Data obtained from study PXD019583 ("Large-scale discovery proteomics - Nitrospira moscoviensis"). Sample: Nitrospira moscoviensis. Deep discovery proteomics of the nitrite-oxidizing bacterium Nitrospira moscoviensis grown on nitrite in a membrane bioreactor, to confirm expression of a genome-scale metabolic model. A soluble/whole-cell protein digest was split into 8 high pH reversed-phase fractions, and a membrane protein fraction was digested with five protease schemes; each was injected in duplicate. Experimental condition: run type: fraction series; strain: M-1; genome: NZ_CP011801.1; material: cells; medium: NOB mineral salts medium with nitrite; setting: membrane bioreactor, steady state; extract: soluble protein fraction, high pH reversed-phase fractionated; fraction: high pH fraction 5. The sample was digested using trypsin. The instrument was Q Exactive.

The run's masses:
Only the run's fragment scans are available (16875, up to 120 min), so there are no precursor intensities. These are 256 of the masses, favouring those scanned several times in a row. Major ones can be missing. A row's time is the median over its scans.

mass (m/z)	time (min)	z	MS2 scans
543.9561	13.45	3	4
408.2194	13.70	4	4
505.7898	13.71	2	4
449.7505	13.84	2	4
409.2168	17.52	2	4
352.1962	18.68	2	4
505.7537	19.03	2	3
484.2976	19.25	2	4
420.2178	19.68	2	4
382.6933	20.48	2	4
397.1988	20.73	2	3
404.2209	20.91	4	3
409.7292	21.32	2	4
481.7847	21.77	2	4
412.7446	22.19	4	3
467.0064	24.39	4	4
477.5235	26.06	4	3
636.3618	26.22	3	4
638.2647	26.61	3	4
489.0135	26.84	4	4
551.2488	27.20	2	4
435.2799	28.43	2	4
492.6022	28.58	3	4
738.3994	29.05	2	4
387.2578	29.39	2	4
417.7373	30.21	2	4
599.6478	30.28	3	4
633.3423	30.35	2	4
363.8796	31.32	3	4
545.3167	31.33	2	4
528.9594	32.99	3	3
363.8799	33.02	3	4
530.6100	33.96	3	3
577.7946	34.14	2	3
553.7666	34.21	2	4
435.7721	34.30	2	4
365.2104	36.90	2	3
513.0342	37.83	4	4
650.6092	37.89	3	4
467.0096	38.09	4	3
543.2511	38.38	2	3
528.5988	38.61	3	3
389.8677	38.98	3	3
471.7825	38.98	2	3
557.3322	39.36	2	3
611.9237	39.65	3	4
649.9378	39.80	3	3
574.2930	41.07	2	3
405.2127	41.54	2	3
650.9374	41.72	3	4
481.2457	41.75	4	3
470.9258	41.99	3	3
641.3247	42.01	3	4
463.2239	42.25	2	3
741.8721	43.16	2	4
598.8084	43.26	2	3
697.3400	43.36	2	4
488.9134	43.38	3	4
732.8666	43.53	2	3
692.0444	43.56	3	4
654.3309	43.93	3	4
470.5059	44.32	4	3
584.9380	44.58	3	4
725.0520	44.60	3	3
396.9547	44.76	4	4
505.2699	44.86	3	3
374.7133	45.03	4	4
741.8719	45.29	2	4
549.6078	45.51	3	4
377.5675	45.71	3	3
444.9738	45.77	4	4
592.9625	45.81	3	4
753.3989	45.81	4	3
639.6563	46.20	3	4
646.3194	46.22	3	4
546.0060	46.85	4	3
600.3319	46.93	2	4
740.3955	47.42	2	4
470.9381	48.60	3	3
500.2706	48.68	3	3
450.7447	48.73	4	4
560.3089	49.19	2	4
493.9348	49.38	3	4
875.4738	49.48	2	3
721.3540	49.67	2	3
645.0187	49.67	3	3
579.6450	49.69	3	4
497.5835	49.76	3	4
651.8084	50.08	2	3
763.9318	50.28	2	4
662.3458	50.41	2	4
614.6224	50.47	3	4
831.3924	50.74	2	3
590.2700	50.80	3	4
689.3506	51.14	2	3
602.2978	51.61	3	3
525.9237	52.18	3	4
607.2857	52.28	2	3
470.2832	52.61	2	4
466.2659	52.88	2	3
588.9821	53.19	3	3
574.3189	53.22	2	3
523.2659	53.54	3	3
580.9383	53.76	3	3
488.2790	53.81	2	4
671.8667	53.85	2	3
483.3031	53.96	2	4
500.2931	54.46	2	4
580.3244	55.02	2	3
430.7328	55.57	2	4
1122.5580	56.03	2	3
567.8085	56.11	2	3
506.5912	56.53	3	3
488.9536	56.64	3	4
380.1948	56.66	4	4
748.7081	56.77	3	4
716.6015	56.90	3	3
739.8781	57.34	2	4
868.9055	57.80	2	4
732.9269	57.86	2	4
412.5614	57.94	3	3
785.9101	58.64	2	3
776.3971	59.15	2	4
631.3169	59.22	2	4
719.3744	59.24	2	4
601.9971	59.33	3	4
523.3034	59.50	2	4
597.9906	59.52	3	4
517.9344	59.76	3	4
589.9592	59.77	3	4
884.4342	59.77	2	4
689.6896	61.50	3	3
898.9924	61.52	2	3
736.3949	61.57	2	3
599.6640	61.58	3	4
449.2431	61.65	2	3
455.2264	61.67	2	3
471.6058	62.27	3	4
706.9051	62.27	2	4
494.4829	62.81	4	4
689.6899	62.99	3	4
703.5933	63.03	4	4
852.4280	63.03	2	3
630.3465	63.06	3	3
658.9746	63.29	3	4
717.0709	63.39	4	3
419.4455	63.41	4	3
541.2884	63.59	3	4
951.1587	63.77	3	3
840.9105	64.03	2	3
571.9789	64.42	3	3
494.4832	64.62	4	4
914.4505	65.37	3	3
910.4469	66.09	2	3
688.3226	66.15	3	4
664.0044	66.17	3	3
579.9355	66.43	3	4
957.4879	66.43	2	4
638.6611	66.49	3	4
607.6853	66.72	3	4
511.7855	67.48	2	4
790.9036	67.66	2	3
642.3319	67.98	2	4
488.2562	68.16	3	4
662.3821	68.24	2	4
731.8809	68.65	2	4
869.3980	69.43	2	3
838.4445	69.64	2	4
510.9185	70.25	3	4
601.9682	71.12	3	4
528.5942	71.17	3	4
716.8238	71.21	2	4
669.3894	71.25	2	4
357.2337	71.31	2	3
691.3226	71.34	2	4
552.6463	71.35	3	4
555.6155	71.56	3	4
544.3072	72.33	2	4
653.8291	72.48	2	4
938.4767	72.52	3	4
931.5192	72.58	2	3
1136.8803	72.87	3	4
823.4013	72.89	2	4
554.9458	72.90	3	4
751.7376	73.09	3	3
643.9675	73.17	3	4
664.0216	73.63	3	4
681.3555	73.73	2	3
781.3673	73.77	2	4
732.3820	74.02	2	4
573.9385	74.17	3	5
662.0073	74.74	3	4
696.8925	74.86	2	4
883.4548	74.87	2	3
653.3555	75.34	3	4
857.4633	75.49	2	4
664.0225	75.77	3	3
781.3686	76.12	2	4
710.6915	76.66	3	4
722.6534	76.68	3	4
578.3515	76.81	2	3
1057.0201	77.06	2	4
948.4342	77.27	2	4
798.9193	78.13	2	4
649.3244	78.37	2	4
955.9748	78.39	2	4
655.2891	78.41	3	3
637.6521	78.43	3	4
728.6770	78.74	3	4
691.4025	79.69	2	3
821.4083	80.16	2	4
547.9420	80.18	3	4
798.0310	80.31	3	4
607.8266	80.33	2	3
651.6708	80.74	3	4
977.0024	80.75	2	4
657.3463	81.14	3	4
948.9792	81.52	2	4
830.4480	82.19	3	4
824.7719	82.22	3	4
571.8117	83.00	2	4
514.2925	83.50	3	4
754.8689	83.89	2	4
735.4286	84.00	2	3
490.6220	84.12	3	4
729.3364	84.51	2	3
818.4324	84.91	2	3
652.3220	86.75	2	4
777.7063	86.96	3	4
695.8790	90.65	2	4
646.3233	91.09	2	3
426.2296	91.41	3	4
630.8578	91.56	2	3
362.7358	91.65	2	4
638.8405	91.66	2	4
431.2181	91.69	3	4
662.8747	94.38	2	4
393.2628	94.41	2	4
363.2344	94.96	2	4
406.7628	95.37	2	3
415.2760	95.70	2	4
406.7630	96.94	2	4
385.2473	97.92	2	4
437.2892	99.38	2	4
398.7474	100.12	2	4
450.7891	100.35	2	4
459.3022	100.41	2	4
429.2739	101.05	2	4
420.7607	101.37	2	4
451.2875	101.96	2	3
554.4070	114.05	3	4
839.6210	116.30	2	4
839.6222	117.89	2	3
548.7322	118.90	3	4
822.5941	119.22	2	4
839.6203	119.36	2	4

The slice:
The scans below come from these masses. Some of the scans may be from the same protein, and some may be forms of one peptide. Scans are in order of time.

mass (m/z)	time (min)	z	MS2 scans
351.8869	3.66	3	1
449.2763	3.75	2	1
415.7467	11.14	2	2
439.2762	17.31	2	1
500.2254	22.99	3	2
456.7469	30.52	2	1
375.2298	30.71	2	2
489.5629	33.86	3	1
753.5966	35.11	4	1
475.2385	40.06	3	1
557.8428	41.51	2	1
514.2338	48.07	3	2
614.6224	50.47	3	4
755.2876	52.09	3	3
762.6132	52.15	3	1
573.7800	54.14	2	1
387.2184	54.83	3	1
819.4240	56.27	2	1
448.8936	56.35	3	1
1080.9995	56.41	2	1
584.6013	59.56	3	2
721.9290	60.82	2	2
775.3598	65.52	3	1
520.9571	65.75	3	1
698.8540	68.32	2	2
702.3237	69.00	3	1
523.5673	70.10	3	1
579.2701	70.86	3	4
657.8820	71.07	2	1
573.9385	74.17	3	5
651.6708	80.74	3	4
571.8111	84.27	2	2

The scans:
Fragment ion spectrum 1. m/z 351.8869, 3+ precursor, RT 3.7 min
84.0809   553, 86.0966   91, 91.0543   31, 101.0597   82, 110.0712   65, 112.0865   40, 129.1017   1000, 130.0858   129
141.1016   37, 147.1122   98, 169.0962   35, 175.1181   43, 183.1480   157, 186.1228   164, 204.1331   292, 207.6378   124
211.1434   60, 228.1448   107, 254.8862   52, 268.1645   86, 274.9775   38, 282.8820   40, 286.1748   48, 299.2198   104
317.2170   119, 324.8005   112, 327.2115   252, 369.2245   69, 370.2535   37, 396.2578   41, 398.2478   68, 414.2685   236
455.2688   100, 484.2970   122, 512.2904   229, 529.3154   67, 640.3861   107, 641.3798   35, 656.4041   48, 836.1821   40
Shortlist:
1) RAVAGGKPLGK [99%]
Source protein: CBS domain-containing protein (NITMOv2_1735, A0A0K2GB32)
Assignments: y1 at 147.1122 | y2 at 204.1331 | y3 at 317.2170 | y4 at 414.2685 | y4++ at 207.6378 | y7 at 656.4041 | b2 at 228.1448 | b3 at 327.2115 | b4 at 398.2478 | b5 at 455.2688 | b6 at 512.2904 | b7 at 640.3861 | b8++ at 369.2245 | y1-H2O at 129.1017 | y1-NH3 at 130.0858 | y2-H2O at 186.1228 | y4-H2O at 396.2578 | a3 at 299.2198 | a4 at 370.2535 | a6 at 484.2970 | internal PL-CO at 183.1480 | internal PL at 211.1434 | internal PLG at 268.1645 | Imm-K-NH3 at 84.0809 | Imm-L/I at 86.0966 | Imm-R-NH3 at 112.0865

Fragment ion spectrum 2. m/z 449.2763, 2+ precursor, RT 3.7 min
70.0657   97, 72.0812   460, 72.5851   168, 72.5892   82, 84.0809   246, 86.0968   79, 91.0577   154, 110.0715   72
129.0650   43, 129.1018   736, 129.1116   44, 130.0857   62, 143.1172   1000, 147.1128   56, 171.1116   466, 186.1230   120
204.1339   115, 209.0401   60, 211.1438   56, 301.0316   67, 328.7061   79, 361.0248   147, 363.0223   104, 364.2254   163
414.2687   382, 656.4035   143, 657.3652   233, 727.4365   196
Relative to scan 1, this peptide measures about 156.10 Da lighter. Recurring here: that scan's y1, y2, y4 and y7. Moved by the same mass: scan 1's b3 to 171.1116 (b2 here).
Shortlist:
1) AVAGGKPLGK [99%]
Source protein: CBS domain-containing protein (NITMOv2_1735, A0A0K2GB32)
Assignments: y1 at 147.1128 | y2 at 204.1339 | y4 at 414.2687 | y7 at 656.4035 | y7++ at 328.7061 | y8 at 727.4365 | y8++ at 364.2254 | b2 at 171.1116 | y1-H2O at 129.1018 | y1-NH3 at 130.0857 | y2-H2O at 186.1230 | a2 at 143.1172 | internal AG at 129.0650 | internal PL at 211.1438 | Imm-P at 70.0657 | Imm-V at 72.0812 | Imm-K-NH3 at 84.0809 | Imm-L/I at 86.0968

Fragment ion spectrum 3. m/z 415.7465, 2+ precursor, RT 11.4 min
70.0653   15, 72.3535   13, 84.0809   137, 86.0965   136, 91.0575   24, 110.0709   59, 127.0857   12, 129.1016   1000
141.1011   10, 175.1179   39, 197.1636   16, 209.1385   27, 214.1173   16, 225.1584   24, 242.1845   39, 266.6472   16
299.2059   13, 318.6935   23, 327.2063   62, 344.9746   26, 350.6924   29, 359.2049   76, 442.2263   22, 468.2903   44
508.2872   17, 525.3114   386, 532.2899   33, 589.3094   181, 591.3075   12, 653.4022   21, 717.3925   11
Shortlist:
1) LKGPLM(+15.99)R [99%]
Source protein: Putative Nitrite oxidoreductase, alpha subunit (NITMOv2_4538, A0A0K2GJY5)
Assignments: y1 at 175.1179 | y4 at 532.2899 | y4++ at 266.6472 | y5 at 589.3094 | y6++ at 359.2049 | b2 at 242.1845 | b3 at 299.2059 | y4-CH4SO at 468.2903 | y5-CH4SO at 525.3114 | y6-CH4SO at 653.4022 | y6-CH4SO++ at 327.2063 | y6-NH3++ at 350.6924 | b2-NH3 at 225.1584 | Imm-P at 70.0653 | Imm-K-NH3 at 84.0809 | Imm-L/I at 86.0965

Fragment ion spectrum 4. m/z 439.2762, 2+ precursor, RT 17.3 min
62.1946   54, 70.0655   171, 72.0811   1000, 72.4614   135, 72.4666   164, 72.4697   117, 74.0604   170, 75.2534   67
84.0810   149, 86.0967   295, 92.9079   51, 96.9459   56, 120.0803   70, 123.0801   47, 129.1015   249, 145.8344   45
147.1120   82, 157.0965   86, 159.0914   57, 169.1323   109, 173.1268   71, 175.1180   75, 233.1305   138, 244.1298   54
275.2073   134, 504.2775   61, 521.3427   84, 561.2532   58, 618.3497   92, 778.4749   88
Shortlist:
1) VGSLFVKK [99%]
Source protein: CBS domain-containing protein (NITMOv2_1735, A0A0K2GB32)
Assignments: y1 at 147.1120 | y2 at 275.2073 | y4 at 521.3427 | y7 at 778.4749 | b2 at 157.0965 | b3 at 244.1298 | b5 at 504.2775 | a2 at 129.1015 | Imm-V at 72.0811 | Imm-K-NH3 at 84.0810 | Imm-L/I at 86.0967 | Imm-F at 120.0803

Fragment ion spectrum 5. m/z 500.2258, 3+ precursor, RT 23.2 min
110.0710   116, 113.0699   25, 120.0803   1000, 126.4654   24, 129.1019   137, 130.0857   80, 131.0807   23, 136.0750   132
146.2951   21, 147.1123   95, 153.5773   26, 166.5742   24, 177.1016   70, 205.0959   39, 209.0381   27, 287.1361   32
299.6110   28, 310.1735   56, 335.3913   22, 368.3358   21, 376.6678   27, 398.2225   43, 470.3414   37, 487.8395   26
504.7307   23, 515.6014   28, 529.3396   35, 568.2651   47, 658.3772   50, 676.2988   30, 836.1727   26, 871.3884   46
Shortlist:
1) FGTGQHTW(+31.99)AGNYK [85%]
Source protein: Putative Nitrite oxidoreductase, alpha subunit (NITMOv2_4538, A0A0K2GJY5)
Assignments: y1 at 147.1123 | y2 at 310.1735 | y7 at 871.3884 | y8++ at 504.7307 | y12++ at 676.2988 | b2 at 205.0959 | y1-H2O at 129.1019 | y1-NH3 at 130.0857 | a2 at 177.1016 | Imm-H at 110.0710 | Imm-F at 120.0803 | Imm-Y at 136.0750

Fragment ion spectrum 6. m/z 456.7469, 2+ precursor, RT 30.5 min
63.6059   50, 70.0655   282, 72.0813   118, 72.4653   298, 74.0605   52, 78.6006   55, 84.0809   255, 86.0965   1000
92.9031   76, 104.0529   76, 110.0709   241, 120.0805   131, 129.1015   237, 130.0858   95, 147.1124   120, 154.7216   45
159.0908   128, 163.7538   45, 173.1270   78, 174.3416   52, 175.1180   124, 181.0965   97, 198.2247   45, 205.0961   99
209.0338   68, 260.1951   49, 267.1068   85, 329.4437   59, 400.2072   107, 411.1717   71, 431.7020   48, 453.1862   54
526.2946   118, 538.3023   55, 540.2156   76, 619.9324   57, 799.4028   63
Shortlist:
1) LSWHEIK [75%]
Source protein: a variant or close relative of Putative Nitrite oxidoreductase, alpha subunit (NITMOv2_4538, A0A0K2GJY5), if the peptide is right
Assignments: y1 at 147.1124 | y2 at 260.1951 | y4 at 526.2946 | y6 at 799.4028 | y6++ at 400.2072 | y1-H2O at 129.1015 | y1-NH3 at 130.0858 | a2 at 173.1270 | internal HE at 267.1068 | internal SWH at 411.1717 | internal WHE at 453.1862 | internal SWHE at 540.2156 | Imm-K-NH3 at 84.0809 | Imm-L/I at 86.0965 | Imm-H at 110.0709 | Imm-W at 159.0908

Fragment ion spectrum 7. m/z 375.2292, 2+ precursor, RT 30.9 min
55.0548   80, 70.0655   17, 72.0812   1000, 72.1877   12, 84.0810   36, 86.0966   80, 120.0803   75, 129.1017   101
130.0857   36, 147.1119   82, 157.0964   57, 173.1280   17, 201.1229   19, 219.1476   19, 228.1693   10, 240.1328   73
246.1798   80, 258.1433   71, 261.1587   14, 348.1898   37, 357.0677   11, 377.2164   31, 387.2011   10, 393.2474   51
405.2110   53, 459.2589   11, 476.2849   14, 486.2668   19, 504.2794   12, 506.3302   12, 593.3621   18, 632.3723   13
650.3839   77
Relative to scan 4, this peptide measures about 128.09 Da lighter. Shared peaks include scan 4's b2, b5 and y1. Moved by the same mass: that scan's y4 to 393.2474 (y3 here), y7 to 650.3839 (y6 here).
Shortlist:
1) VGSLFVK [99%]
Source protein: CBS domain-containing protein (NITMOv2_1735, A0A0K2GB32)
Assignments: y1 at 147.1119 | y2 at 246.1798 | y3 at 393.2474 | y4 at 506.3302 | y5 at 593.3621 | y6 at 650.3839 | b2 at 157.0964 | b5 at 504.2794 | y1-NH3 at 130.0857 | y2-H2O at 228.1693 | y6-H2O at 632.3723 | b5-H2O at 486.2668 | a2 at 129.1017 | a5 at 476.2849 | internal SL-CO at 173.1280 | internal SL at 201.1229 | internal GSL-H2O at 240.1328 | internal GSL at 258.1433 | internal LF at 261.1587 | internal SLF at 348.1898 | internal GSLF at 405.2110 | Imm-V at 72.0812 | Imm-K-NH3 at 84.0810 | Imm-L/I at 86.0966 | Imm-F at 120.0803

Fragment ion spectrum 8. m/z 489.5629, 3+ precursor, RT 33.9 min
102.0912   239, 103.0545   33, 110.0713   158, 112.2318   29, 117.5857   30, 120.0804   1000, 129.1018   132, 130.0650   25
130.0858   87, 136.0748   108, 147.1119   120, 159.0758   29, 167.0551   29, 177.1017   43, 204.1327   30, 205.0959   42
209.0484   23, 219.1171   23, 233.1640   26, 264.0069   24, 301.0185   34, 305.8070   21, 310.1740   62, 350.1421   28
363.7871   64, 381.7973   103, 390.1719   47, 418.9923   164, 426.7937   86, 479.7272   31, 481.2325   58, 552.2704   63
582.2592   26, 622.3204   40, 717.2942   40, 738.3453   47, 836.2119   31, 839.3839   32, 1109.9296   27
Compared with scan 5, the neutral mass is about 31.99 Da lighter. Recurring here: that scan's b2, y1 and y2. Moved by the same mass: scan 5's y7 to 839.3839.
Shortlist:
1) FGTGQHTWAGNYK [99%]
Source protein: Putative Nitrite oxidoreductase, alpha subunit (NITMOv2_4538, A0A0K2GJY5)
Assignments: y1 at 147.1119 | y2 at 310.1740 | y4 at 481.2325 | y5 at 552.2704 | y6 at 738.3453 | y7 at 839.3839 | b2 at 205.0959 | y1-H2O at 129.1018 | y1-NH3 at 130.0858 | y8-H2O++ at 479.7272 | a2 at 177.1017 | internal GT at 159.0758 | Imm-H at 110.0713 | Imm-F at 120.0804 | Imm-Y at 136.0748

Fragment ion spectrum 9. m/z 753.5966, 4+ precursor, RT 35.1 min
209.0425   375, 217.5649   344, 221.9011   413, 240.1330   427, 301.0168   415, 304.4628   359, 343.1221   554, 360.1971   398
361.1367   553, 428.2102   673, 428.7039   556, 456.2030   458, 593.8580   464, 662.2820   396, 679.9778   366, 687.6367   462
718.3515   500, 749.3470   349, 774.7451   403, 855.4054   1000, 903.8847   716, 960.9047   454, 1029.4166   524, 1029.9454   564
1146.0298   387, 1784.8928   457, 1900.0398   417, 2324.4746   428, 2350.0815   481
Shortlist:
1) DSGTIKPAAIHNGEGTC(+57.02)HYFHQTENAR [90%]
Source protein: Putative Nitrite oxidoreductase, alpha subunit (NITMOv2_4538, A0A0K2GJY5)
Assignments: y3 at 360.1971 | y6 at 718.3515 | y7 at 855.4054 | y7++ at 428.2102 | y15++ at 903.8847 | y16++ at 960.9047 | y17++ at 1029.4166 | b4 at 361.1367 | b4-H2O at 343.1221 | b5-H2O at 456.2030 | parent-NH3++++ at 749.3470 | internal PAA at 240.1330

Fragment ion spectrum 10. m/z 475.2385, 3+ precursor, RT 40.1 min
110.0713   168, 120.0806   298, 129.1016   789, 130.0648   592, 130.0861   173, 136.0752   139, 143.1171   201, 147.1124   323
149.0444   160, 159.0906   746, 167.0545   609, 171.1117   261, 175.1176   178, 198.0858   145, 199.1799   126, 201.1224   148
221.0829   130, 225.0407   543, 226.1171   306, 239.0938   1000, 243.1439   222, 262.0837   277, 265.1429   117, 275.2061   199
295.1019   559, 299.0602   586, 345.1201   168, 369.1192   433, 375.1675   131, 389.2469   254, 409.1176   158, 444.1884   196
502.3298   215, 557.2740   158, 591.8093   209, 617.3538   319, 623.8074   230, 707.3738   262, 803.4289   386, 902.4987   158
Shortlist:
1) LGGM(+15.99)M(+15.99)VWDLNKK [99%]
Source protein: Putative Nitrite oxidoreductase, alpha subunit (NITMOv2_4538, A0A0K2GJY5)
Assignments: y1 at 147.1124 | y2 at 275.2061 | y3 at 389.2469 | y4 at 502.3298 | y5 at 617.3538 | y6 at 803.4289 | y7 at 902.4987 | b2 at 171.1117 | b4 at 375.1675 | y1-H2O at 129.1016 | y1-NH3 at 130.0861 | b6-CH4SO at 557.2740 | a2 at 143.1171 | internal GGM(+15.99) at 262.0837 | internal GGM(+15.99)M(+15.99) at 409.1176 | Imm-W at 159.0906

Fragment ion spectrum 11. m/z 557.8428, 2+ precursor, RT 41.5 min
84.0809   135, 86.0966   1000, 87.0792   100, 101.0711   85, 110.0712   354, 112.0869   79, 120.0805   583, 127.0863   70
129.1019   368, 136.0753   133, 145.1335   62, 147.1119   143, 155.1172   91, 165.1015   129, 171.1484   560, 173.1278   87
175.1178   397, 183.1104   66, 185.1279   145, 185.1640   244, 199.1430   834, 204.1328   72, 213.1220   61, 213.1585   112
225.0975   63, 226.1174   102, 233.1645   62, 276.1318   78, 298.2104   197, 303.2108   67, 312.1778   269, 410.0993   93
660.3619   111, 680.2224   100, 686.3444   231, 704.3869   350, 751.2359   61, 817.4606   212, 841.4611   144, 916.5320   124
Shortlist:
1) VVVIGATGTIGK [90%]
Source protein: Aklaviketone reductase (NITMOv2_2254, A0A0K2GCI7)
Assignments: y1 at 147.1119 | y2 at 204.1328 | y8 at 704.3869 | y10 at 916.5320 | b2 at 199.1430 | b3 at 298.2104 | y1-H2O at 129.1019 | a2 at 171.1484 | internal VI-CO at 185.1640 | internal VI at 213.1585 | Imm-K-NH3 at 84.0809 | Imm-L/I at 86.0966

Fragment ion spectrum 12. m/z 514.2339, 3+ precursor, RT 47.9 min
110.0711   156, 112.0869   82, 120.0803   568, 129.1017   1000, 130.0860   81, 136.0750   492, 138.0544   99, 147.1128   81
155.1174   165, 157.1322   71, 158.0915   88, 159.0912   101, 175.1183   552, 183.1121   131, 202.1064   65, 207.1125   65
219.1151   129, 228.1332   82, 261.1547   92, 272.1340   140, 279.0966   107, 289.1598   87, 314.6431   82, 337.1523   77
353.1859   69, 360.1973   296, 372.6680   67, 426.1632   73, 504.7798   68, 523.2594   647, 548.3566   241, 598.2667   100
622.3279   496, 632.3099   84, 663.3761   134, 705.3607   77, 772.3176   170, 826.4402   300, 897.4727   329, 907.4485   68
Shortlist:
1) M(+15.99)KDYFAM(+15.99)VYANR [90%]
Source protein: Putative Nitrite oxidoreductase, alpha subunit (NITMOv2_4538, A0A0K2GJY5)
Assignments: y1 at 175.1183 | y2 at 289.1598 | y3 at 360.1973 | y4 at 523.2594 | y5 at 622.3279 | y1-NH3 at 158.0915 | y2-NH3 at 272.1340 | y6-CH4SO at 705.3607 | internal DY at 279.0966 | internal DYF at 426.1632 | Imm-R-NH3 at 112.0869 | Imm-F at 120.0803 | Imm-Y at 136.0750
Further peaks fit a co-eluting peptide: KAYDLLFR (2+), giving y4 at 548.3566 | y5 at 663.3761 | y6 at 826.4402 | y7 at 897.4727

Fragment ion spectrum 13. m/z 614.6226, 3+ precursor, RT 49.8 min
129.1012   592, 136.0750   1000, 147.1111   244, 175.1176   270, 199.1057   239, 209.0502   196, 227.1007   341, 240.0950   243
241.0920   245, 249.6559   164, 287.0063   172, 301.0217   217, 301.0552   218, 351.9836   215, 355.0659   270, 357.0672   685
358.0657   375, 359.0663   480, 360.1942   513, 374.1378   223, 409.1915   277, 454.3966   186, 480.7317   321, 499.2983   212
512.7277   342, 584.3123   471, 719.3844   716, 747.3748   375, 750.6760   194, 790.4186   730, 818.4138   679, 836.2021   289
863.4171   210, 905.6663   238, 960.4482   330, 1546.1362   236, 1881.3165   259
Shortlist:
1) LREQGYAPEM(+15.99)IEMMK [85%]
Source protein: Putative Nitrite oxidoreductase, alpha subunit (NITMOv2_4538, A0A0K2GJY5)
Assignments: y1 at 147.1111 | y3 at 409.1915 | y8++ at 512.7277 | b5 at 584.3123 | b6 at 747.3748 | b7 at 818.4138 | y1-H2O at 129.1012 | y8-CH4SO at 960.4482 | y8-CH4SO++ at 480.7317 | a6 at 719.3844 | a7 at 790.4186 | internal PEM(+15.99) at 374.1378 | Imm-Y at 136.0750

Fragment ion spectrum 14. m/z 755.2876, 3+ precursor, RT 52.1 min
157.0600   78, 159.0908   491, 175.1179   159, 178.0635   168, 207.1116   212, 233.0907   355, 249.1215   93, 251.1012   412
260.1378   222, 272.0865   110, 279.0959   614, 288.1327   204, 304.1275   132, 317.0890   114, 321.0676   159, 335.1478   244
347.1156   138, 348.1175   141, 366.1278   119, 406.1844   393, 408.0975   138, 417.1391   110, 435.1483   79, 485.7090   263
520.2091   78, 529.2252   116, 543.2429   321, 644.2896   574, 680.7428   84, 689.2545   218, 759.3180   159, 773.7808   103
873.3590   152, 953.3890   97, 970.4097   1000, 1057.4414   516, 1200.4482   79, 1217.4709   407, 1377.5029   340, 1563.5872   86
Shortlist:
1) YDSSFTWC(+57.02)C(+57.02)SPNDTHAC(+57.02)R [99%]
Source protein: Putative Nitrite oxidoreductase, alpha subunit (NITMOv2_4538, A0A0K2GJY5)
Assignments: y1 at 175.1179 | y2 at 335.1478 | y3 at 406.1844 | y4 at 543.2429 | y5 at 644.2896 | y6 at 759.3180 | y7 at 873.3590 | y8 at 970.4097 | y8++ at 485.7090 | y9 at 1057.4414 | y9++ at 529.2252 | y10 at 1217.4709 | y11 at 1377.5029 | y11++ at 689.2545 | y12 at 1563.5872 | b2 at 279.0959 | b3 at 366.1278 | y8-NH3 at 953.3890 | y10-NH3 at 1200.4482 | y11-NH3++ at 680.7428 | y12-NH3++ at 773.7808 | b3-H2O at 348.1175 | b4-H2O at 435.1483 | a2 at 251.1012 | internal FT at 249.1215 | internal TW-CO at 260.1378 | internal TW at 288.1327 | internal C(+57.02)C(+57.02) at 321.0676 | internal WC(+57.02) at 347.1156 | internal C(+57.02)C(+57.02)S at 408.0975 | Imm-W at 159.0908

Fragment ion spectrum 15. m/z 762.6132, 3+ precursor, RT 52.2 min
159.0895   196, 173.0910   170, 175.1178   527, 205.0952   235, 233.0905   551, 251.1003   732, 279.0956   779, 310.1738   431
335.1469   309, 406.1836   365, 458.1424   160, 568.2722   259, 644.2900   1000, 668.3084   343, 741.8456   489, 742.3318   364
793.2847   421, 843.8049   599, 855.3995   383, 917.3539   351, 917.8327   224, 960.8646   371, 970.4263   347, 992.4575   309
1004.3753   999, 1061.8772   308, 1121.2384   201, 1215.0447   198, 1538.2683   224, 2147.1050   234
Compared with scan 14, this peptide measures about 21.98 Da heavier. Recurring here: scan 14's b2, y1, y2, y3 and y5.
Shortlist:
1) YDSSFTWC(+57.02)C(+57.02)SPNDTHAC(+57.02)R with a sodium ion in place of a proton (+21.982 Da); the site is not settled [90%]
Source protein: Putative Nitrite oxidoreductase, alpha subunit (NITMOv2_4538, A0A0K2GJY5)
Assignments: y1 at 175.1178 | y2 at 335.1469 | y3 at 406.1836 | y5 at 644.2900 | y12++ at 793.2847 | y13++ at 843.8049 | y15++ at 960.8646 | y16++ at 1004.3753 | y17++ at 1061.8772 | b2 at 279.0956 | a2 at 251.1003 | Imm-W at 159.0895

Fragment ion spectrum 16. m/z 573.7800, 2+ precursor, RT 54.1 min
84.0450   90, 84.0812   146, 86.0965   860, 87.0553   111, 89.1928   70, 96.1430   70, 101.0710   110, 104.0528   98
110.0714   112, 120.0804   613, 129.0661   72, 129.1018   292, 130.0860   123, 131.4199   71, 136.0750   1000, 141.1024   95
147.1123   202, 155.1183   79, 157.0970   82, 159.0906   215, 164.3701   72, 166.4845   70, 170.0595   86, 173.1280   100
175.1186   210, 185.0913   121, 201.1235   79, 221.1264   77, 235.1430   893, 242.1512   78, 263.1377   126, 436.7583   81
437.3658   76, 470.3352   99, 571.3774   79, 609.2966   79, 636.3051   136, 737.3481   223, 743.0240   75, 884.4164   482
Shortlist:
1) YVFTEQGFR [99%]
Source protein: Protein SirB1 N-terminal domain-containing protein (NITMOv2_0469, A0A0K2G7K7)
Assignments: y1 at 175.1186 | y5 at 636.3051 | y6 at 737.3481 | y7 at 884.4164 | b2 at 263.1377 | a2 at 235.1430 | Imm-E-H2O at 84.0450 | Imm-Q at 101.0710 | Imm-F at 120.0804 | Imm-Y at 136.0750

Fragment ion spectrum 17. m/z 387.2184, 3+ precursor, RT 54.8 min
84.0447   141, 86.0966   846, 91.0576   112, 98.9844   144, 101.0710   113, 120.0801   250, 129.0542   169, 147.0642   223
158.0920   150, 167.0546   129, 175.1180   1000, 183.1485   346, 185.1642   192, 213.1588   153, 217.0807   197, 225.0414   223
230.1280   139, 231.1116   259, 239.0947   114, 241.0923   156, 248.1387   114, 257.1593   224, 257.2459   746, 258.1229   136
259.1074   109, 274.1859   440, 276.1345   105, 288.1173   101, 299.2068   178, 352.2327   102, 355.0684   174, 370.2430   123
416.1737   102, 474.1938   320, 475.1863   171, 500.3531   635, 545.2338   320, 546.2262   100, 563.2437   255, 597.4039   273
Shortlist:
1) QFTDAPILVR [99%]
Source protein: Putative Nitrite oxidoreductase, alpha subunit (NITMOv2_4538, A0A0K2GJY5)
Assignments: y1 at 175.1180 | y2 at 274.1859 | y4 at 500.3531 | y5 at 597.4039 | y5++ at 299.2068 | b2 at 276.1345 | b5 at 563.2437 | y1-NH3 at 158.0920 | y2-NH3 at 257.1593 | y3-NH3 at 370.2430 | b2-H2O at 258.1229 | b2-NH3 at 259.1074 | b4-H2O at 474.1938 | b5-H2O at 545.2338 | a1 at 101.0710 | a2 at 248.1387 | internal LV-CO at 185.1642 | internal LV at 213.1588 | internal TD at 217.0807 | internal TDA at 288.1173 | Imm-Q-NH3 at 84.0447 | Imm-L/I at 86.0966 | Imm-F at 120.0801

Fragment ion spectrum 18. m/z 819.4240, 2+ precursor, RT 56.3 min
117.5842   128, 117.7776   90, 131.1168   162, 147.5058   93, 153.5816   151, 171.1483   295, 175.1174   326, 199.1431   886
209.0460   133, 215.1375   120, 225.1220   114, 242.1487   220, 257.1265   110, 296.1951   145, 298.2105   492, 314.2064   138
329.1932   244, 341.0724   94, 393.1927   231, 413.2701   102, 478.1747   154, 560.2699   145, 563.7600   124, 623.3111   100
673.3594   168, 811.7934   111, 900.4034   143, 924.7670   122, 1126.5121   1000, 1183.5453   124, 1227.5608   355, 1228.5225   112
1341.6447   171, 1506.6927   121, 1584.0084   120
Shortlist:
1) VVVITPEYNP(+15.99)TAYR [70%]
Source protein: Putative Nitrite oxidoreductase, alpha subunit (NITMOv2_4538, A0A0K2GJY5), if the peptide is right
Assignments: y1 at 175.1174 | y5 at 623.3111 | y9 at 1126.5121 | y9++ at 563.7600 | y10 at 1227.5608 | b2 at 199.1431 | b3 at 298.2105 | a2 at 171.1483 | internal IT at 215.1375 | internal VIT-H2O at 296.1951 | internal VIT at 314.2064

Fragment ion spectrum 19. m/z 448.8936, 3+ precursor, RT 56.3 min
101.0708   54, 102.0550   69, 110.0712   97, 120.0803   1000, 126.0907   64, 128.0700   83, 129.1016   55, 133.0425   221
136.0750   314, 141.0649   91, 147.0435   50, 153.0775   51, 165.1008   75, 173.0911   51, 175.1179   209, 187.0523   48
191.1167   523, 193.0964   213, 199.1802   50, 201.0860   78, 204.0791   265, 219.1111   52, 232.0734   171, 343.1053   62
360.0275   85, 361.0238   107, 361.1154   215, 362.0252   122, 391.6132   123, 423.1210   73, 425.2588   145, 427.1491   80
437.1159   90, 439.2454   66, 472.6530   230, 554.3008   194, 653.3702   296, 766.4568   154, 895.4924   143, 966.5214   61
Shortlist:
1) AFC(+57.02)AEIVEHLR [99%]
Source protein: DNA polymerase III subunit gamma/tau (dnaX, A0A0K2G706)
Assignments: y1 at 175.1179 | y3 at 425.2588 | y4 at 554.3008 | y5 at 653.3702 | y6 at 766.4568 | y7 at 895.4924 | y8 at 966.5214 | b2 at 219.1111 | y7-H2O++ at 439.2454 | a2 at 191.1167 | internal AE-CO at 173.0911 | internal AE at 201.0860 | internal C(+57.02)A-CO at 204.0791 | internal C(+57.02)A at 232.0734 | internal C(+57.02)AE-H2O at 343.1053 | internal C(+57.02)AE at 361.1154 | Imm-E at 102.0550 | Imm-H at 110.0712 | Imm-F at 120.0803 | Imm-C(cam) at 133.0425

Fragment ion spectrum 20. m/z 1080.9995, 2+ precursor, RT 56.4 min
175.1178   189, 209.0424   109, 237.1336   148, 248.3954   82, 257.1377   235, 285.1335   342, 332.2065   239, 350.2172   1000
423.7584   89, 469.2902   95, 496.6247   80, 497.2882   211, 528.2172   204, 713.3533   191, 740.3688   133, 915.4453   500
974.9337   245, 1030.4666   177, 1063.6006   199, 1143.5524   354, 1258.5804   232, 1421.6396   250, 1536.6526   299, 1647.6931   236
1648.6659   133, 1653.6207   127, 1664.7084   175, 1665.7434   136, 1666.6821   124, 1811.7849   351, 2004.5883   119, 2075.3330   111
Shortlist:
1) LVHFQDYDLDTTHQIC(+57.02)R [99%]
Source protein: Putative Nitrite oxidoreductase, alpha subunit (NITMOv2_4538, A0A0K2GJY5)
Assignments: y1 at 175.1178 | y5 at 713.3533 | y7 at 915.4453 | y8 at 1030.4666 | y9 at 1143.5524 | y10 at 1258.5804 | y11 at 1421.6396 | y12 at 1536.6526 | y13 at 1664.7084 | y14 at 1811.7849 | y15++ at 974.9337 | b3 at 350.2172 | b4 at 497.2882 | b6 at 740.3688 | y13-NH3 at 1647.6931 | b3-H2O at 332.2065 | a4 at 469.2902 | internal VH at 237.1336 | internal HF-CO at 257.1377 | internal HF at 285.1335 | internal HFQD at 528.2172

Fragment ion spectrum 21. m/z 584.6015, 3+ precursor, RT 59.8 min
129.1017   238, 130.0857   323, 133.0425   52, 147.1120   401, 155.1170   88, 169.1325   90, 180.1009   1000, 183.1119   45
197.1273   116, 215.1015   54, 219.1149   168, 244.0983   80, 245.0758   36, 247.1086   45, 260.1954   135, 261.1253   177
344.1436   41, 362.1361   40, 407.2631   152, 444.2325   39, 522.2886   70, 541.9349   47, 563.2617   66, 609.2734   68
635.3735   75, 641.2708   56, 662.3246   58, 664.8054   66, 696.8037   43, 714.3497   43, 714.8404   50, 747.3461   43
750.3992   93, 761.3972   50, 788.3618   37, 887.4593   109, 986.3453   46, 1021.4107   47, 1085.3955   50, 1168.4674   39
Shortlist:
1) IM(+15.99)VDENM(+15.99)HDIDFLK [99%]
Source protein: Putative Nitrite oxidoreductase, alpha subunit (NITMOv2_4538, A0A0K2GJY5)
Assignments: y1 at 147.1120 | y2 at 260.1954 | y3 at 407.2631 | y4 at 522.2886 | y5 at 635.3735 | y6 at 750.3992 | y7 at 887.4593 | y7++ at 444.2325 | y11++ at 696.8037 | b2 at 261.1253 | y1-H2O at 129.1017 | y1-NH3 at 130.0857 | y11-CH4SO++ at 664.8054 | b2-CH4SO at 197.1273 | internal VDE at 344.1436 | internal M(+15.99)VD at 362.1361

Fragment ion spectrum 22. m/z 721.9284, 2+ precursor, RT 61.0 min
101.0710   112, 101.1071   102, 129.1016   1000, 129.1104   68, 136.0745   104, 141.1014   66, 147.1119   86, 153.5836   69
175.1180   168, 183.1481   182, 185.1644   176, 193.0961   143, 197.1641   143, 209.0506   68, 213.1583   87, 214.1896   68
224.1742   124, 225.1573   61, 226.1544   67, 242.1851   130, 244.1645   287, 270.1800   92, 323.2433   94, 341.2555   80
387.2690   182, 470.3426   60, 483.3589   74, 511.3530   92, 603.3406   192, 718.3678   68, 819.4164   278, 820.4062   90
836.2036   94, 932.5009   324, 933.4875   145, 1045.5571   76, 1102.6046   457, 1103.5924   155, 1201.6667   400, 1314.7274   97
Shortlist:
1) KLVGILTDTDIVR [99%]
Source protein: CBS domain-containing protein (NITMOv2_1735, A0A0K2GB32)
Assignments: y1 at 175.1180 | y3 at 387.2690 | y5 at 603.3406 | y6 at 718.3678 | y7 at 819.4164 | y8 at 932.5009 | y10 at 1102.6046 | y11 at 1201.6667 | b2 at 242.1851 | b3 at 341.2555 | b5 at 511.3530 | b2-H2O at 224.1742 | b2-NH3 at 225.1573 | b3-H2O at 323.2433 | a1 at 101.1071 | a2 at 214.1896 | a5 at 483.3589 | internal LV-CO at 185.1644 | internal LV at 213.1583 | internal LVG at 270.1800

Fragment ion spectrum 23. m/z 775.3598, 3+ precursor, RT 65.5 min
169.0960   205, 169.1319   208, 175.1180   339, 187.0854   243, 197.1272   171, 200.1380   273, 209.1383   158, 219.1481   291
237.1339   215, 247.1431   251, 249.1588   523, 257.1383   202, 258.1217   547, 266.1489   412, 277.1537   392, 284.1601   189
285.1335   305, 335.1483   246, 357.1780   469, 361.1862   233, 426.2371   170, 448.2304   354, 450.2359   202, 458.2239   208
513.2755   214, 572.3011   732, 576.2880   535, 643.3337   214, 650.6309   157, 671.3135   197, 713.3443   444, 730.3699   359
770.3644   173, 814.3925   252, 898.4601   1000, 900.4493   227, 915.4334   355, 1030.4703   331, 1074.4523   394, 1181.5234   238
Compared with scan 20, this peptide measures about 163.07 Da heavier. Recurring here: that scan's y1, y5, y7 and y8.
Shortlist:
1) YLVHFQDYDLDTTHQIC(+57.02)R [99%]
Source protein: Putative Nitrite oxidoreductase, alpha subunit (NITMOv2_4538, A0A0K2GJY5)
Assignments: y1 at 175.1180 | y2 at 335.1483 | y3 at 448.2304 | y4 at 576.2880 | y5 at 713.3443 | y5++ at 357.1780 | y6 at 814.3925 | y7 at 915.4334 | y7++ at 458.2239 | y8 at 1030.4703 | b2 at 277.1537 | b4 at 513.2755 | b4++ at 257.1383 | b9 at 1181.5234 | a2 at 249.1588

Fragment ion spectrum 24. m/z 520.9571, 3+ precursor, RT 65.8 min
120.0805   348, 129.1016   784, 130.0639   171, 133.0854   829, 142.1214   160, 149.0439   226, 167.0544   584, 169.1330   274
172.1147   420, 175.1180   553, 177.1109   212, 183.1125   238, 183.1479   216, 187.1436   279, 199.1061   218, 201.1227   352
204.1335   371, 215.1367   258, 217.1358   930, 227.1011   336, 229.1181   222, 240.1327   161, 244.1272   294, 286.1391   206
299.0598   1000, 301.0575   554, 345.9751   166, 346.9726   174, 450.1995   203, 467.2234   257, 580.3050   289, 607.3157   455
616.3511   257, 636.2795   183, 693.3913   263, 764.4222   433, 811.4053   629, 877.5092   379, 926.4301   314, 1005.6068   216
Shortlist:
1) ITDPEKLALLYER [99%]
Source protein: Uncharacterized protein (NITMOv2_1130, A0A0K2G9B3)
Assignments: y1 at 175.1180 | y3 at 467.2234 | y4 at 580.3050 | y5 at 693.3913 | y6 at 764.4222 | y7 at 877.5092 | y8 at 1005.6068 | y10++ at 616.3511 | b2 at 215.1367 | y3-NH3 at 450.1995 | a2 at 187.1436
Further peaks fit a co-eluting peptide: LDGFGEVFR (2+), giving b2 at 229.1181 | b3 at 286.1391 | y5 at 607.3157 | y7 at 811.4053 | y8 at 926.4301

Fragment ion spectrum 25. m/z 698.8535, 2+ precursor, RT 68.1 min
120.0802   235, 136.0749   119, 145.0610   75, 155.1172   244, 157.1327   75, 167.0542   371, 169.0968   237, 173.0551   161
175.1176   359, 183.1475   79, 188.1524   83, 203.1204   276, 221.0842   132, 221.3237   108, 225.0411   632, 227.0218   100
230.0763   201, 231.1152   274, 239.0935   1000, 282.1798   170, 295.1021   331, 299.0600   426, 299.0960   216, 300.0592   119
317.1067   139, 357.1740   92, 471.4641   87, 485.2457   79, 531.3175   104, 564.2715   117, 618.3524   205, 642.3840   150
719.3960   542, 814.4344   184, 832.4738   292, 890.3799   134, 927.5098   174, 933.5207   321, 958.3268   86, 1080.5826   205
Shortlist:
1) DGGSFTLTSGVLSR [99%]
Source protein: Aklaviketone reductase (NITMOv2_2254, A0A0K2GCI7)
Assignments: y1 at 175.1176 | y5 at 531.3175 | y6 at 618.3524 | y7 at 719.3960 | y8 at 832.4738 | y9 at 933.5207 | y10 at 1080.5826 | b2 at 173.0551 | b3 at 230.0763 | b4 at 317.1067 | b4-H2O at 299.0960 | a2 at 145.0610 | Imm-F at 120.0802

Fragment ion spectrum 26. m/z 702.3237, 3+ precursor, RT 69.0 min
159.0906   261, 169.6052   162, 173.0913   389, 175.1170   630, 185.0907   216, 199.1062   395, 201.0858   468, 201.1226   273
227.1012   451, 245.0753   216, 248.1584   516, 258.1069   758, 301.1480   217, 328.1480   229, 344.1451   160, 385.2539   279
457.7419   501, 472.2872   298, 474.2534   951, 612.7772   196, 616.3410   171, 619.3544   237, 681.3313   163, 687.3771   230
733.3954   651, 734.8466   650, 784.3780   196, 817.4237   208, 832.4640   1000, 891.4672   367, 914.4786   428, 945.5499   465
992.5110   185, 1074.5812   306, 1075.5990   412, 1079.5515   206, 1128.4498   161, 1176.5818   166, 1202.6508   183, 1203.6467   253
Shortlist:
1) GWKQWMDDGSPELTPETK [60%]
Source protein: Putative Nitrite oxidoreductase, alpha subunit (NITMOv2_4538, A0A0K2GJY5), if the peptide is right
Assignments: y2 at 248.1584 | y4 at 474.2534 | y7 at 817.4237 | y8 at 914.4786 | y8++ at 457.7419 | internal TPE at 328.1480 | Imm-W at 159.0906
Further peaks fit a co-eluting peptide: AEGAEIVNFSPLR (2+), giving y1 at 175.1170 | b2 at 201.0858 | b3 at 258.1069 | y3 at 385.2539 | y4 at 472.2872 | y5 at 619.3544 | y6 at 733.3954 | b8 at 784.3780 | y7 at 832.4640 | y8 at 945.5499 | y9 at 1074.5812 | y11 at 1202.6508

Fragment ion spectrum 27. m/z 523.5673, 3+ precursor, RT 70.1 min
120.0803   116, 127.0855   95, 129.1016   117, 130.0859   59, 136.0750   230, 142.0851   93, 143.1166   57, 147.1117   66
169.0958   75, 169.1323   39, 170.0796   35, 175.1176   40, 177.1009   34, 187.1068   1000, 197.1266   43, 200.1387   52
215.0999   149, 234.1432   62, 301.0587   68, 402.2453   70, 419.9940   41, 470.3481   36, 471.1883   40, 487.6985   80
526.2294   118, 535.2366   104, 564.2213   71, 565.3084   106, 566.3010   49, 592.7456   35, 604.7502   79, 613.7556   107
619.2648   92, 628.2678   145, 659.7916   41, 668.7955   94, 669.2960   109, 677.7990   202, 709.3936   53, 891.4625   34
Shortlist:
1) DVVADYKFPDFSK plus a calcium ion in place of two protons (+37.947 Da), site not determined [90%]
Source protein: Putative Nitrite oxidoreductase, alpha subunit (NITMOv2_4538, A0A0K2GJY5)
Assignments: y1 at 147.1117 | y2 at 234.1432 | y8++ at 535.2366 | y9++ at 592.7456 | y10++ at 628.2678 | y11++ at 677.7990 | b2 at 215.0999 | y1-H2O at 129.1016 | y1-NH3 at 130.0859 | y8-H2O++ at 526.2294 | y10-H2O++ at 619.2648 | y11-H2O++ at 668.7955 | a2 at 187.1068 | Imm-F at 120.0803 | Imm-Y at 136.0750 | y11-H2O++ iso1 at 669.2960

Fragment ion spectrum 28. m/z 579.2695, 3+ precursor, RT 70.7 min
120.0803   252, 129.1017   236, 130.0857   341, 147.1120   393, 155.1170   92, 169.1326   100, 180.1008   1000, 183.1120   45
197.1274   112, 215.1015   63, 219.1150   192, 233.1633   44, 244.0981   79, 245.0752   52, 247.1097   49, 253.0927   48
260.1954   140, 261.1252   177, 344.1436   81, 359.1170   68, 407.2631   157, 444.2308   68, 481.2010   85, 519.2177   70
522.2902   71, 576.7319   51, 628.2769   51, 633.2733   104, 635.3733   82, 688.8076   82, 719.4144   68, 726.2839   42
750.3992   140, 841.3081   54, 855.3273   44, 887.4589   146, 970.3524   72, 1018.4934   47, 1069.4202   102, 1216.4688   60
Compared with scan 21, the neutral mass is about 16.00 Da lighter. Recurring here: scan 21's y1, y2, y3, y4, y5, y6, y7 and y7++. Shifted by that mass, divided by the ion's charge: that scan's y11++ to 688.8076.
Shortlist:
1) IM(+15.99)VDENMHDIDFLK [99%]
Source protein: Putative Nitrite oxidoreductase, alpha subunit (NITMOv2_4538, A0A0K2GJY5)
Assignments: y1 at 147.1120 | y2 at 260.1954 | y3 at 407.2631 | y4 at 522.2902 | y5 at 635.3733 | y6 at 750.3992 | y7 at 887.4589 | y7++ at 444.2308 | y8 at 1018.4934 | y11++ at 688.8076 | b2 at 261.1252 | y1-H2O at 129.1017 | y1-NH3 at 130.0857 | b2-CH4SO at 197.1274 | internal VD at 215.1015 | internal M(+15.99)V-CO at 219.1150 | internal DE at 245.0752 | internal M(+15.99)V at 247.1097 | internal HD at 253.0927 | internal VDE at 344.1436 | internal DEN at 359.1170 | internal HDID at 481.2010 | Imm-F at 120.0803

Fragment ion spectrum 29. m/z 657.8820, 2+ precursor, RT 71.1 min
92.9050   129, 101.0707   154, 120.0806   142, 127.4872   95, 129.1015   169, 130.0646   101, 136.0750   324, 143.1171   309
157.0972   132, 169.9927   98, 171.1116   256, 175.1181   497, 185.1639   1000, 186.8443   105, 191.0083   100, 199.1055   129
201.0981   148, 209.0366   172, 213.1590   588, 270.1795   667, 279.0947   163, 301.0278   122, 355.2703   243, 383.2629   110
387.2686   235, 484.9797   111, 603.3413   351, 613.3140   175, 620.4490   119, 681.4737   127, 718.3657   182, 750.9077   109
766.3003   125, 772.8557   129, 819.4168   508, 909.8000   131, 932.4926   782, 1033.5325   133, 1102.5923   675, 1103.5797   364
Relative to scan 22, this peptide measures about 128.09 Da lighter. The peaks in common include scan 22's y1, y3, y5, y6, y7, y8 and y10. Moved by the same mass: scan 22's b3 to 213.1590 (b2 here), b5 to 383.2629 (b4 here).
Shortlist:
1) LVGILTDTDIVR [99%]
Source protein: CBS domain-containing protein (NITMOv2_1735, A0A0K2GB32)
Assignments: y1 at 175.1181 | y3 at 387.2686 | y5 at 603.3413 | y6 at 718.3657 | y7 at 819.4168 | y8 at 932.4926 | y10 at 1102.5923 | b2 at 213.1590 | b3 at 270.1795 | b4 at 383.2629 | a2 at 185.1639 | a4 at 355.2703 | internal VG-CO at 129.1015 | internal GI-CO at 143.1171 | internal VG at 157.0972 | internal GI at 171.1116

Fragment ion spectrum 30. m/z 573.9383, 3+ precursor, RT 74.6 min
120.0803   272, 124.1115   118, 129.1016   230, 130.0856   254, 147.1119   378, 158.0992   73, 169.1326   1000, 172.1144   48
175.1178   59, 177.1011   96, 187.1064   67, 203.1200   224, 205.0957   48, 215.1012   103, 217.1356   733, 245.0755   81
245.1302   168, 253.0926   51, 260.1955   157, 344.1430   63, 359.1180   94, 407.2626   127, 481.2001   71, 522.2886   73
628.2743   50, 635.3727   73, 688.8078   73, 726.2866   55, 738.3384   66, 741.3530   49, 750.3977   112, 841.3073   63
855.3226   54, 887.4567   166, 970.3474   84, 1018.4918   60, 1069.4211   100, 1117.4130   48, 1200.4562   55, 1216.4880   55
Relative to scan 28, this peptide measures about 15.99 Da lighter. The peaks in common include that scan's y2, y3, y4, y5, y6, y7, y8 and y11++. Moved by the same mass: scan 28's b2 to 245.1302.
Shortlist:
1) IMVDENMHDIDFLK [99%]
Source protein: Putative Nitrite oxidoreductase, alpha subunit (NITMOv2_4538, A0A0K2GJY5)
Assignments: y1 at 147.1119 | y2 at 260.1955 | y3 at 407.2626 | y4 at 522.2886 | y5 at 635.3727 | y6 at 750.3977 | y7 at 887.4567 | y8 at 1018.4918 | y11++ at 688.8078 | y12++ at 738.3384 | b2 at 245.1302 | y1-H2O at 129.1016 | y1-NH3 at 130.0856 | a2 at 217.1356 | internal VD-CO at 187.1064 | internal VD at 215.1012 | internal DE at 245.0755 | internal HD at 253.0926 | internal VDE at 344.1430 | internal DEN at 359.1180 | internal HDID at 481.2001 | Imm-F at 120.0803

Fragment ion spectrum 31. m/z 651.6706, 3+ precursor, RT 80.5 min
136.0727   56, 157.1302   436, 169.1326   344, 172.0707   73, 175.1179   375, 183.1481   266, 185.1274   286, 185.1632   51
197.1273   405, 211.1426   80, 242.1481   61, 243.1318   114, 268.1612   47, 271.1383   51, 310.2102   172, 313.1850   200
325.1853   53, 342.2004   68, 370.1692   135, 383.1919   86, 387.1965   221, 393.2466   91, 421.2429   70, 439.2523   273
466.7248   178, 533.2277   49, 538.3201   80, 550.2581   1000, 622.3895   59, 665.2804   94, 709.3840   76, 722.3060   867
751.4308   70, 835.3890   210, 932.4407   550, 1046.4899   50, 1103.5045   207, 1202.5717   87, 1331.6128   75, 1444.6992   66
Shortlist:
1) ALQPVIEVGNPLGDYPDR [99%]
Source protein: Putative Nitrite oxidoreductase, alpha subunit (NITMOv2_4538, A0A0K2GJY5)
Assignments: y1 at 175.1179 | y3 at 387.1965 | y4 at 550.2581 | y5 at 665.2804 | y6 at 722.3060 | y7 at 835.3890 | y8 at 932.4407 | y8++ at 466.7248 | y9 at 1046.4899 | y10 at 1103.5045 | y11 at 1202.5717 | y12 at 1331.6128 | y13 at 1444.6992 | b2 at 185.1274 | b3 at 313.1850 | b6 at 622.3895 | b7 at 751.4308 | y3-NH3 at 370.1692 | y4-NH3 at 533.2277 | a2 at 157.1302 | internal PV-CO at 169.1326 | internal GN at 172.0707 | internal PL-CO at 183.1481 | internal PV at 197.1273 | internal PL at 211.1426 | internal LQ at 242.1481 | internal IE at 243.1318 | internal VGN at 271.1383 | internal PVI at 310.2102 | internal QPV at 325.1853 | internal VIE at 342.2004 | internal PLGD at 383.1919 | internal PVIE at 439.2523 | internal PVIEV at 538.3201 | Imm-Y at 136.0727

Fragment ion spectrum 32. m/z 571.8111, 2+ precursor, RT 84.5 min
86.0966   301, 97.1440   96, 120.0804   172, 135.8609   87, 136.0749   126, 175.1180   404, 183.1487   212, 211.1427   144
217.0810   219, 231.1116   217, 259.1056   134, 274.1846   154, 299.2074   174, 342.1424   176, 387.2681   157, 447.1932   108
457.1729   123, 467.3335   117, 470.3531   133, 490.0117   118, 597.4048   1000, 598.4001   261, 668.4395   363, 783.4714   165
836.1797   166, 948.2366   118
Against scan 17, the neutral mass is about 17.03 Da lighter. Recurring here: scan 17's y1, y2, y5 and y5++. Moved by the same mass: scan 17's b2 to 259.1056.
Shortlist:
1) (-17.03)-QFTDAPILVR [99%]
Source protein: Putative Nitrite oxidoreductase, alpha subunit (NITMOv2_4538, A0A0K2GJY5)
Assignments: y1 at 175.1180 | y2 at 274.1846 | y3 at 387.2681 | y5 at 597.4048 | y5++ at 299.2074 | y6 at 668.4395 | y7 at 783.4714 | b2 at 259.1056 | b3-H2O at 342.1424 | b4-H2O at 457.1729 | a2 at 231.1116 | internal PI-CO at 183.1487 | internal PI at 211.1427 | internal TD at 217.0810 | Imm-L/I at 86.0966 | Imm-F at 120.0804

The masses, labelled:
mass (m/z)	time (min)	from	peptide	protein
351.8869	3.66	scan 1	RAVAGGKPLGK	CBS domain-containing protein (A0A0K2GB32)
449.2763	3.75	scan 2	AVAGGKPLGK	CBS domain-containing protein (A0A0K2GB32)
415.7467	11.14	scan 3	LKGPLM(+15.99)R	Putative Nitrite oxidoreductase, alpha subunit (A0A0K2GJY5)
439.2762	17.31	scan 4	VGSLFVKK	CBS domain-containing protein (A0A0K2GB32)
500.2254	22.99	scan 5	FGTGQHTW(+31.99)AGNYK	Putative Nitrite oxidoreductase, alpha subunit (A0A0K2GJY5)
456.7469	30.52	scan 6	LSWHEIK (uncertain)	a variant or close relative of Putative Nitrite oxidoreductase, alpha subunit (A0A0K2GJY5), if the peptide is right
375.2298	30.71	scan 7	VGSLFVK	CBS domain-containing protein (A0A0K2GB32)
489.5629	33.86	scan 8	FGTGQHTWAGNYK	Putative Nitrite oxidoreductase, alpha subunit (A0A0K2GJY5)
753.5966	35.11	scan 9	DSGTIKPAAIHNGEGTC(+57.02)HYFHQTENAR	Putative Nitrite oxidoreductase, alpha subunit (A0A0K2GJY5)
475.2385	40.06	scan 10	LGGM(+15.99)M(+15.99)VWDLNKK	Putative Nitrite oxidoreductase, alpha subunit (A0A0K2GJY5)
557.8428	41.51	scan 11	VVVIGATGTIGK	Aklaviketone reductase (A0A0K2GCI7)
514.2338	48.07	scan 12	M(+15.99)KDYFAM(+15.99)VYANR	Putative Nitrite oxidoreductase, alpha subunit (A0A0K2GJY5)
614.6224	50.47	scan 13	LREQGYAPEM(+15.99)IEMMK	Putative Nitrite oxidoreductase, alpha subunit (A0A0K2GJY5)
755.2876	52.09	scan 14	YDSSFTWC(+57.02)C(+57.02)SPNDTHAC(+57.02)R	Putative Nitrite oxidoreductase, alpha subunit (A0A0K2GJY5)
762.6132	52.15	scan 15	YDSSFTWC(+57.02)C(+57.02)SPNDTHAC(+57.02)R and a sodium ion in place of a proton (+21.982 Da), position not fixed by the fragments	Putative Nitrite oxidoreductase, alpha subunit (A0A0K2GJY5)
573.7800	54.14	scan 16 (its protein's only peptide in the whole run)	YVFTEQGFR	Protein SirB1 N-terminal domain-containing protein (A0A0K2G7K7) (rests on one peptide)
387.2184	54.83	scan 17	QFTDAPILVR	Putative Nitrite oxidoreductase, alpha subunit (A0A0K2GJY5)
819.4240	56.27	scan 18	VVVITPEYNP(+15.99)TAYR (uncertain)	Putative Nitrite oxidoreductase, alpha subunit (A0A0K2GJY5), if the peptide is right
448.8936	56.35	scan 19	AFC(+57.02)AEIVEHLR	dnaX
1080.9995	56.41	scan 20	LVHFQDYDLDTTHQIC(+57.02)R	Putative Nitrite oxidoreductase, alpha subunit (A0A0K2GJY5)
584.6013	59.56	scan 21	IM(+15.99)VDENM(+15.99)HDIDFLK	Putative Nitrite oxidoreductase, alpha subunit (A0A0K2GJY5)
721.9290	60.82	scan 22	KLVGILTDTDIVR	CBS domain-containing protein (A0A0K2GB32)
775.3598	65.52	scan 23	YLVHFQDYDLDTTHQIC(+57.02)R	Putative Nitrite oxidoreductase, alpha subunit (A0A0K2GJY5)
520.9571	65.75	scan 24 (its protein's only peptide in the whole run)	ITDPEKLALLYER	Uncharacterized protein (A0A0K2G9B3) (rests on one peptide)
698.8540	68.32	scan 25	DGGSFTLTSGVLSR	Aklaviketone reductase (A0A0K2GCI7)
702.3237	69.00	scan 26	GWKQWMDDGSPELTPETK (uncertain)	Putative Nitrite oxidoreductase, alpha subunit (A0A0K2GJY5), if the peptide is right
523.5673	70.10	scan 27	DVVADYKFPDFSK + a calcium ion in place of two protons (+37.947 Da) (site open)	Putative Nitrite oxidoreductase, alpha subunit (A0A0K2GJY5)
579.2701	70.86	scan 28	IM(+15.99)VDENMHDIDFLK	Putative Nitrite oxidoreductase, alpha subunit (A0A0K2GJY5)
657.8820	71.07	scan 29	LVGILTDTDIVR	CBS domain-containing protein (A0A0K2GB32)
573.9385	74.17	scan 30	IMVDENMHDIDFLK	Putative Nitrite oxidoreductase, alpha subunit (A0A0K2GJY5)
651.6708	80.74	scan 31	ALQPVIEVGNPLGDYPDR	Putative Nitrite oxidoreductase, alpha subunit (A0A0K2GJY5)
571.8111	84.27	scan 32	(-17.03)-QFTDAPILVR	Putative Nitrite oxidoreductase, alpha subunit (A0A0K2GJY5)

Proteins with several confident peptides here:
- Scans 1, 2, 4, 7, 22 and 29: 6 peptides of CBS domain-containing protein (NITMOv2_1735, A0A0K2GB32). These scans cover residues 34-41 and 44-67 of its 144 residues.
- Scans 3, 5, 8, 9, 10, 12, 13, 14, 15, 17, 20, 21, 23, 27, 28, 30, 31 and 32: 13 peptides of Putative Nitrite oxidoreductase, alpha subunit (NITMOv2_4538, A0A0K2GJY5). These scans cover residues 30-47, 59-76, 131-137, 201-215, 366-389, 400-412, 429-440, 486-503, 515-541, 556-568 and 754-765 of its 1145 residues. Scans 6, 18 and 26 may belong here too.
- Scans 11 and 25: 2 peptides of Aklaviketone reductase (NITMOv2_2254, A0A0K2GCI7). These scans cover residues 3-14 and 103-116 of its 200 residues.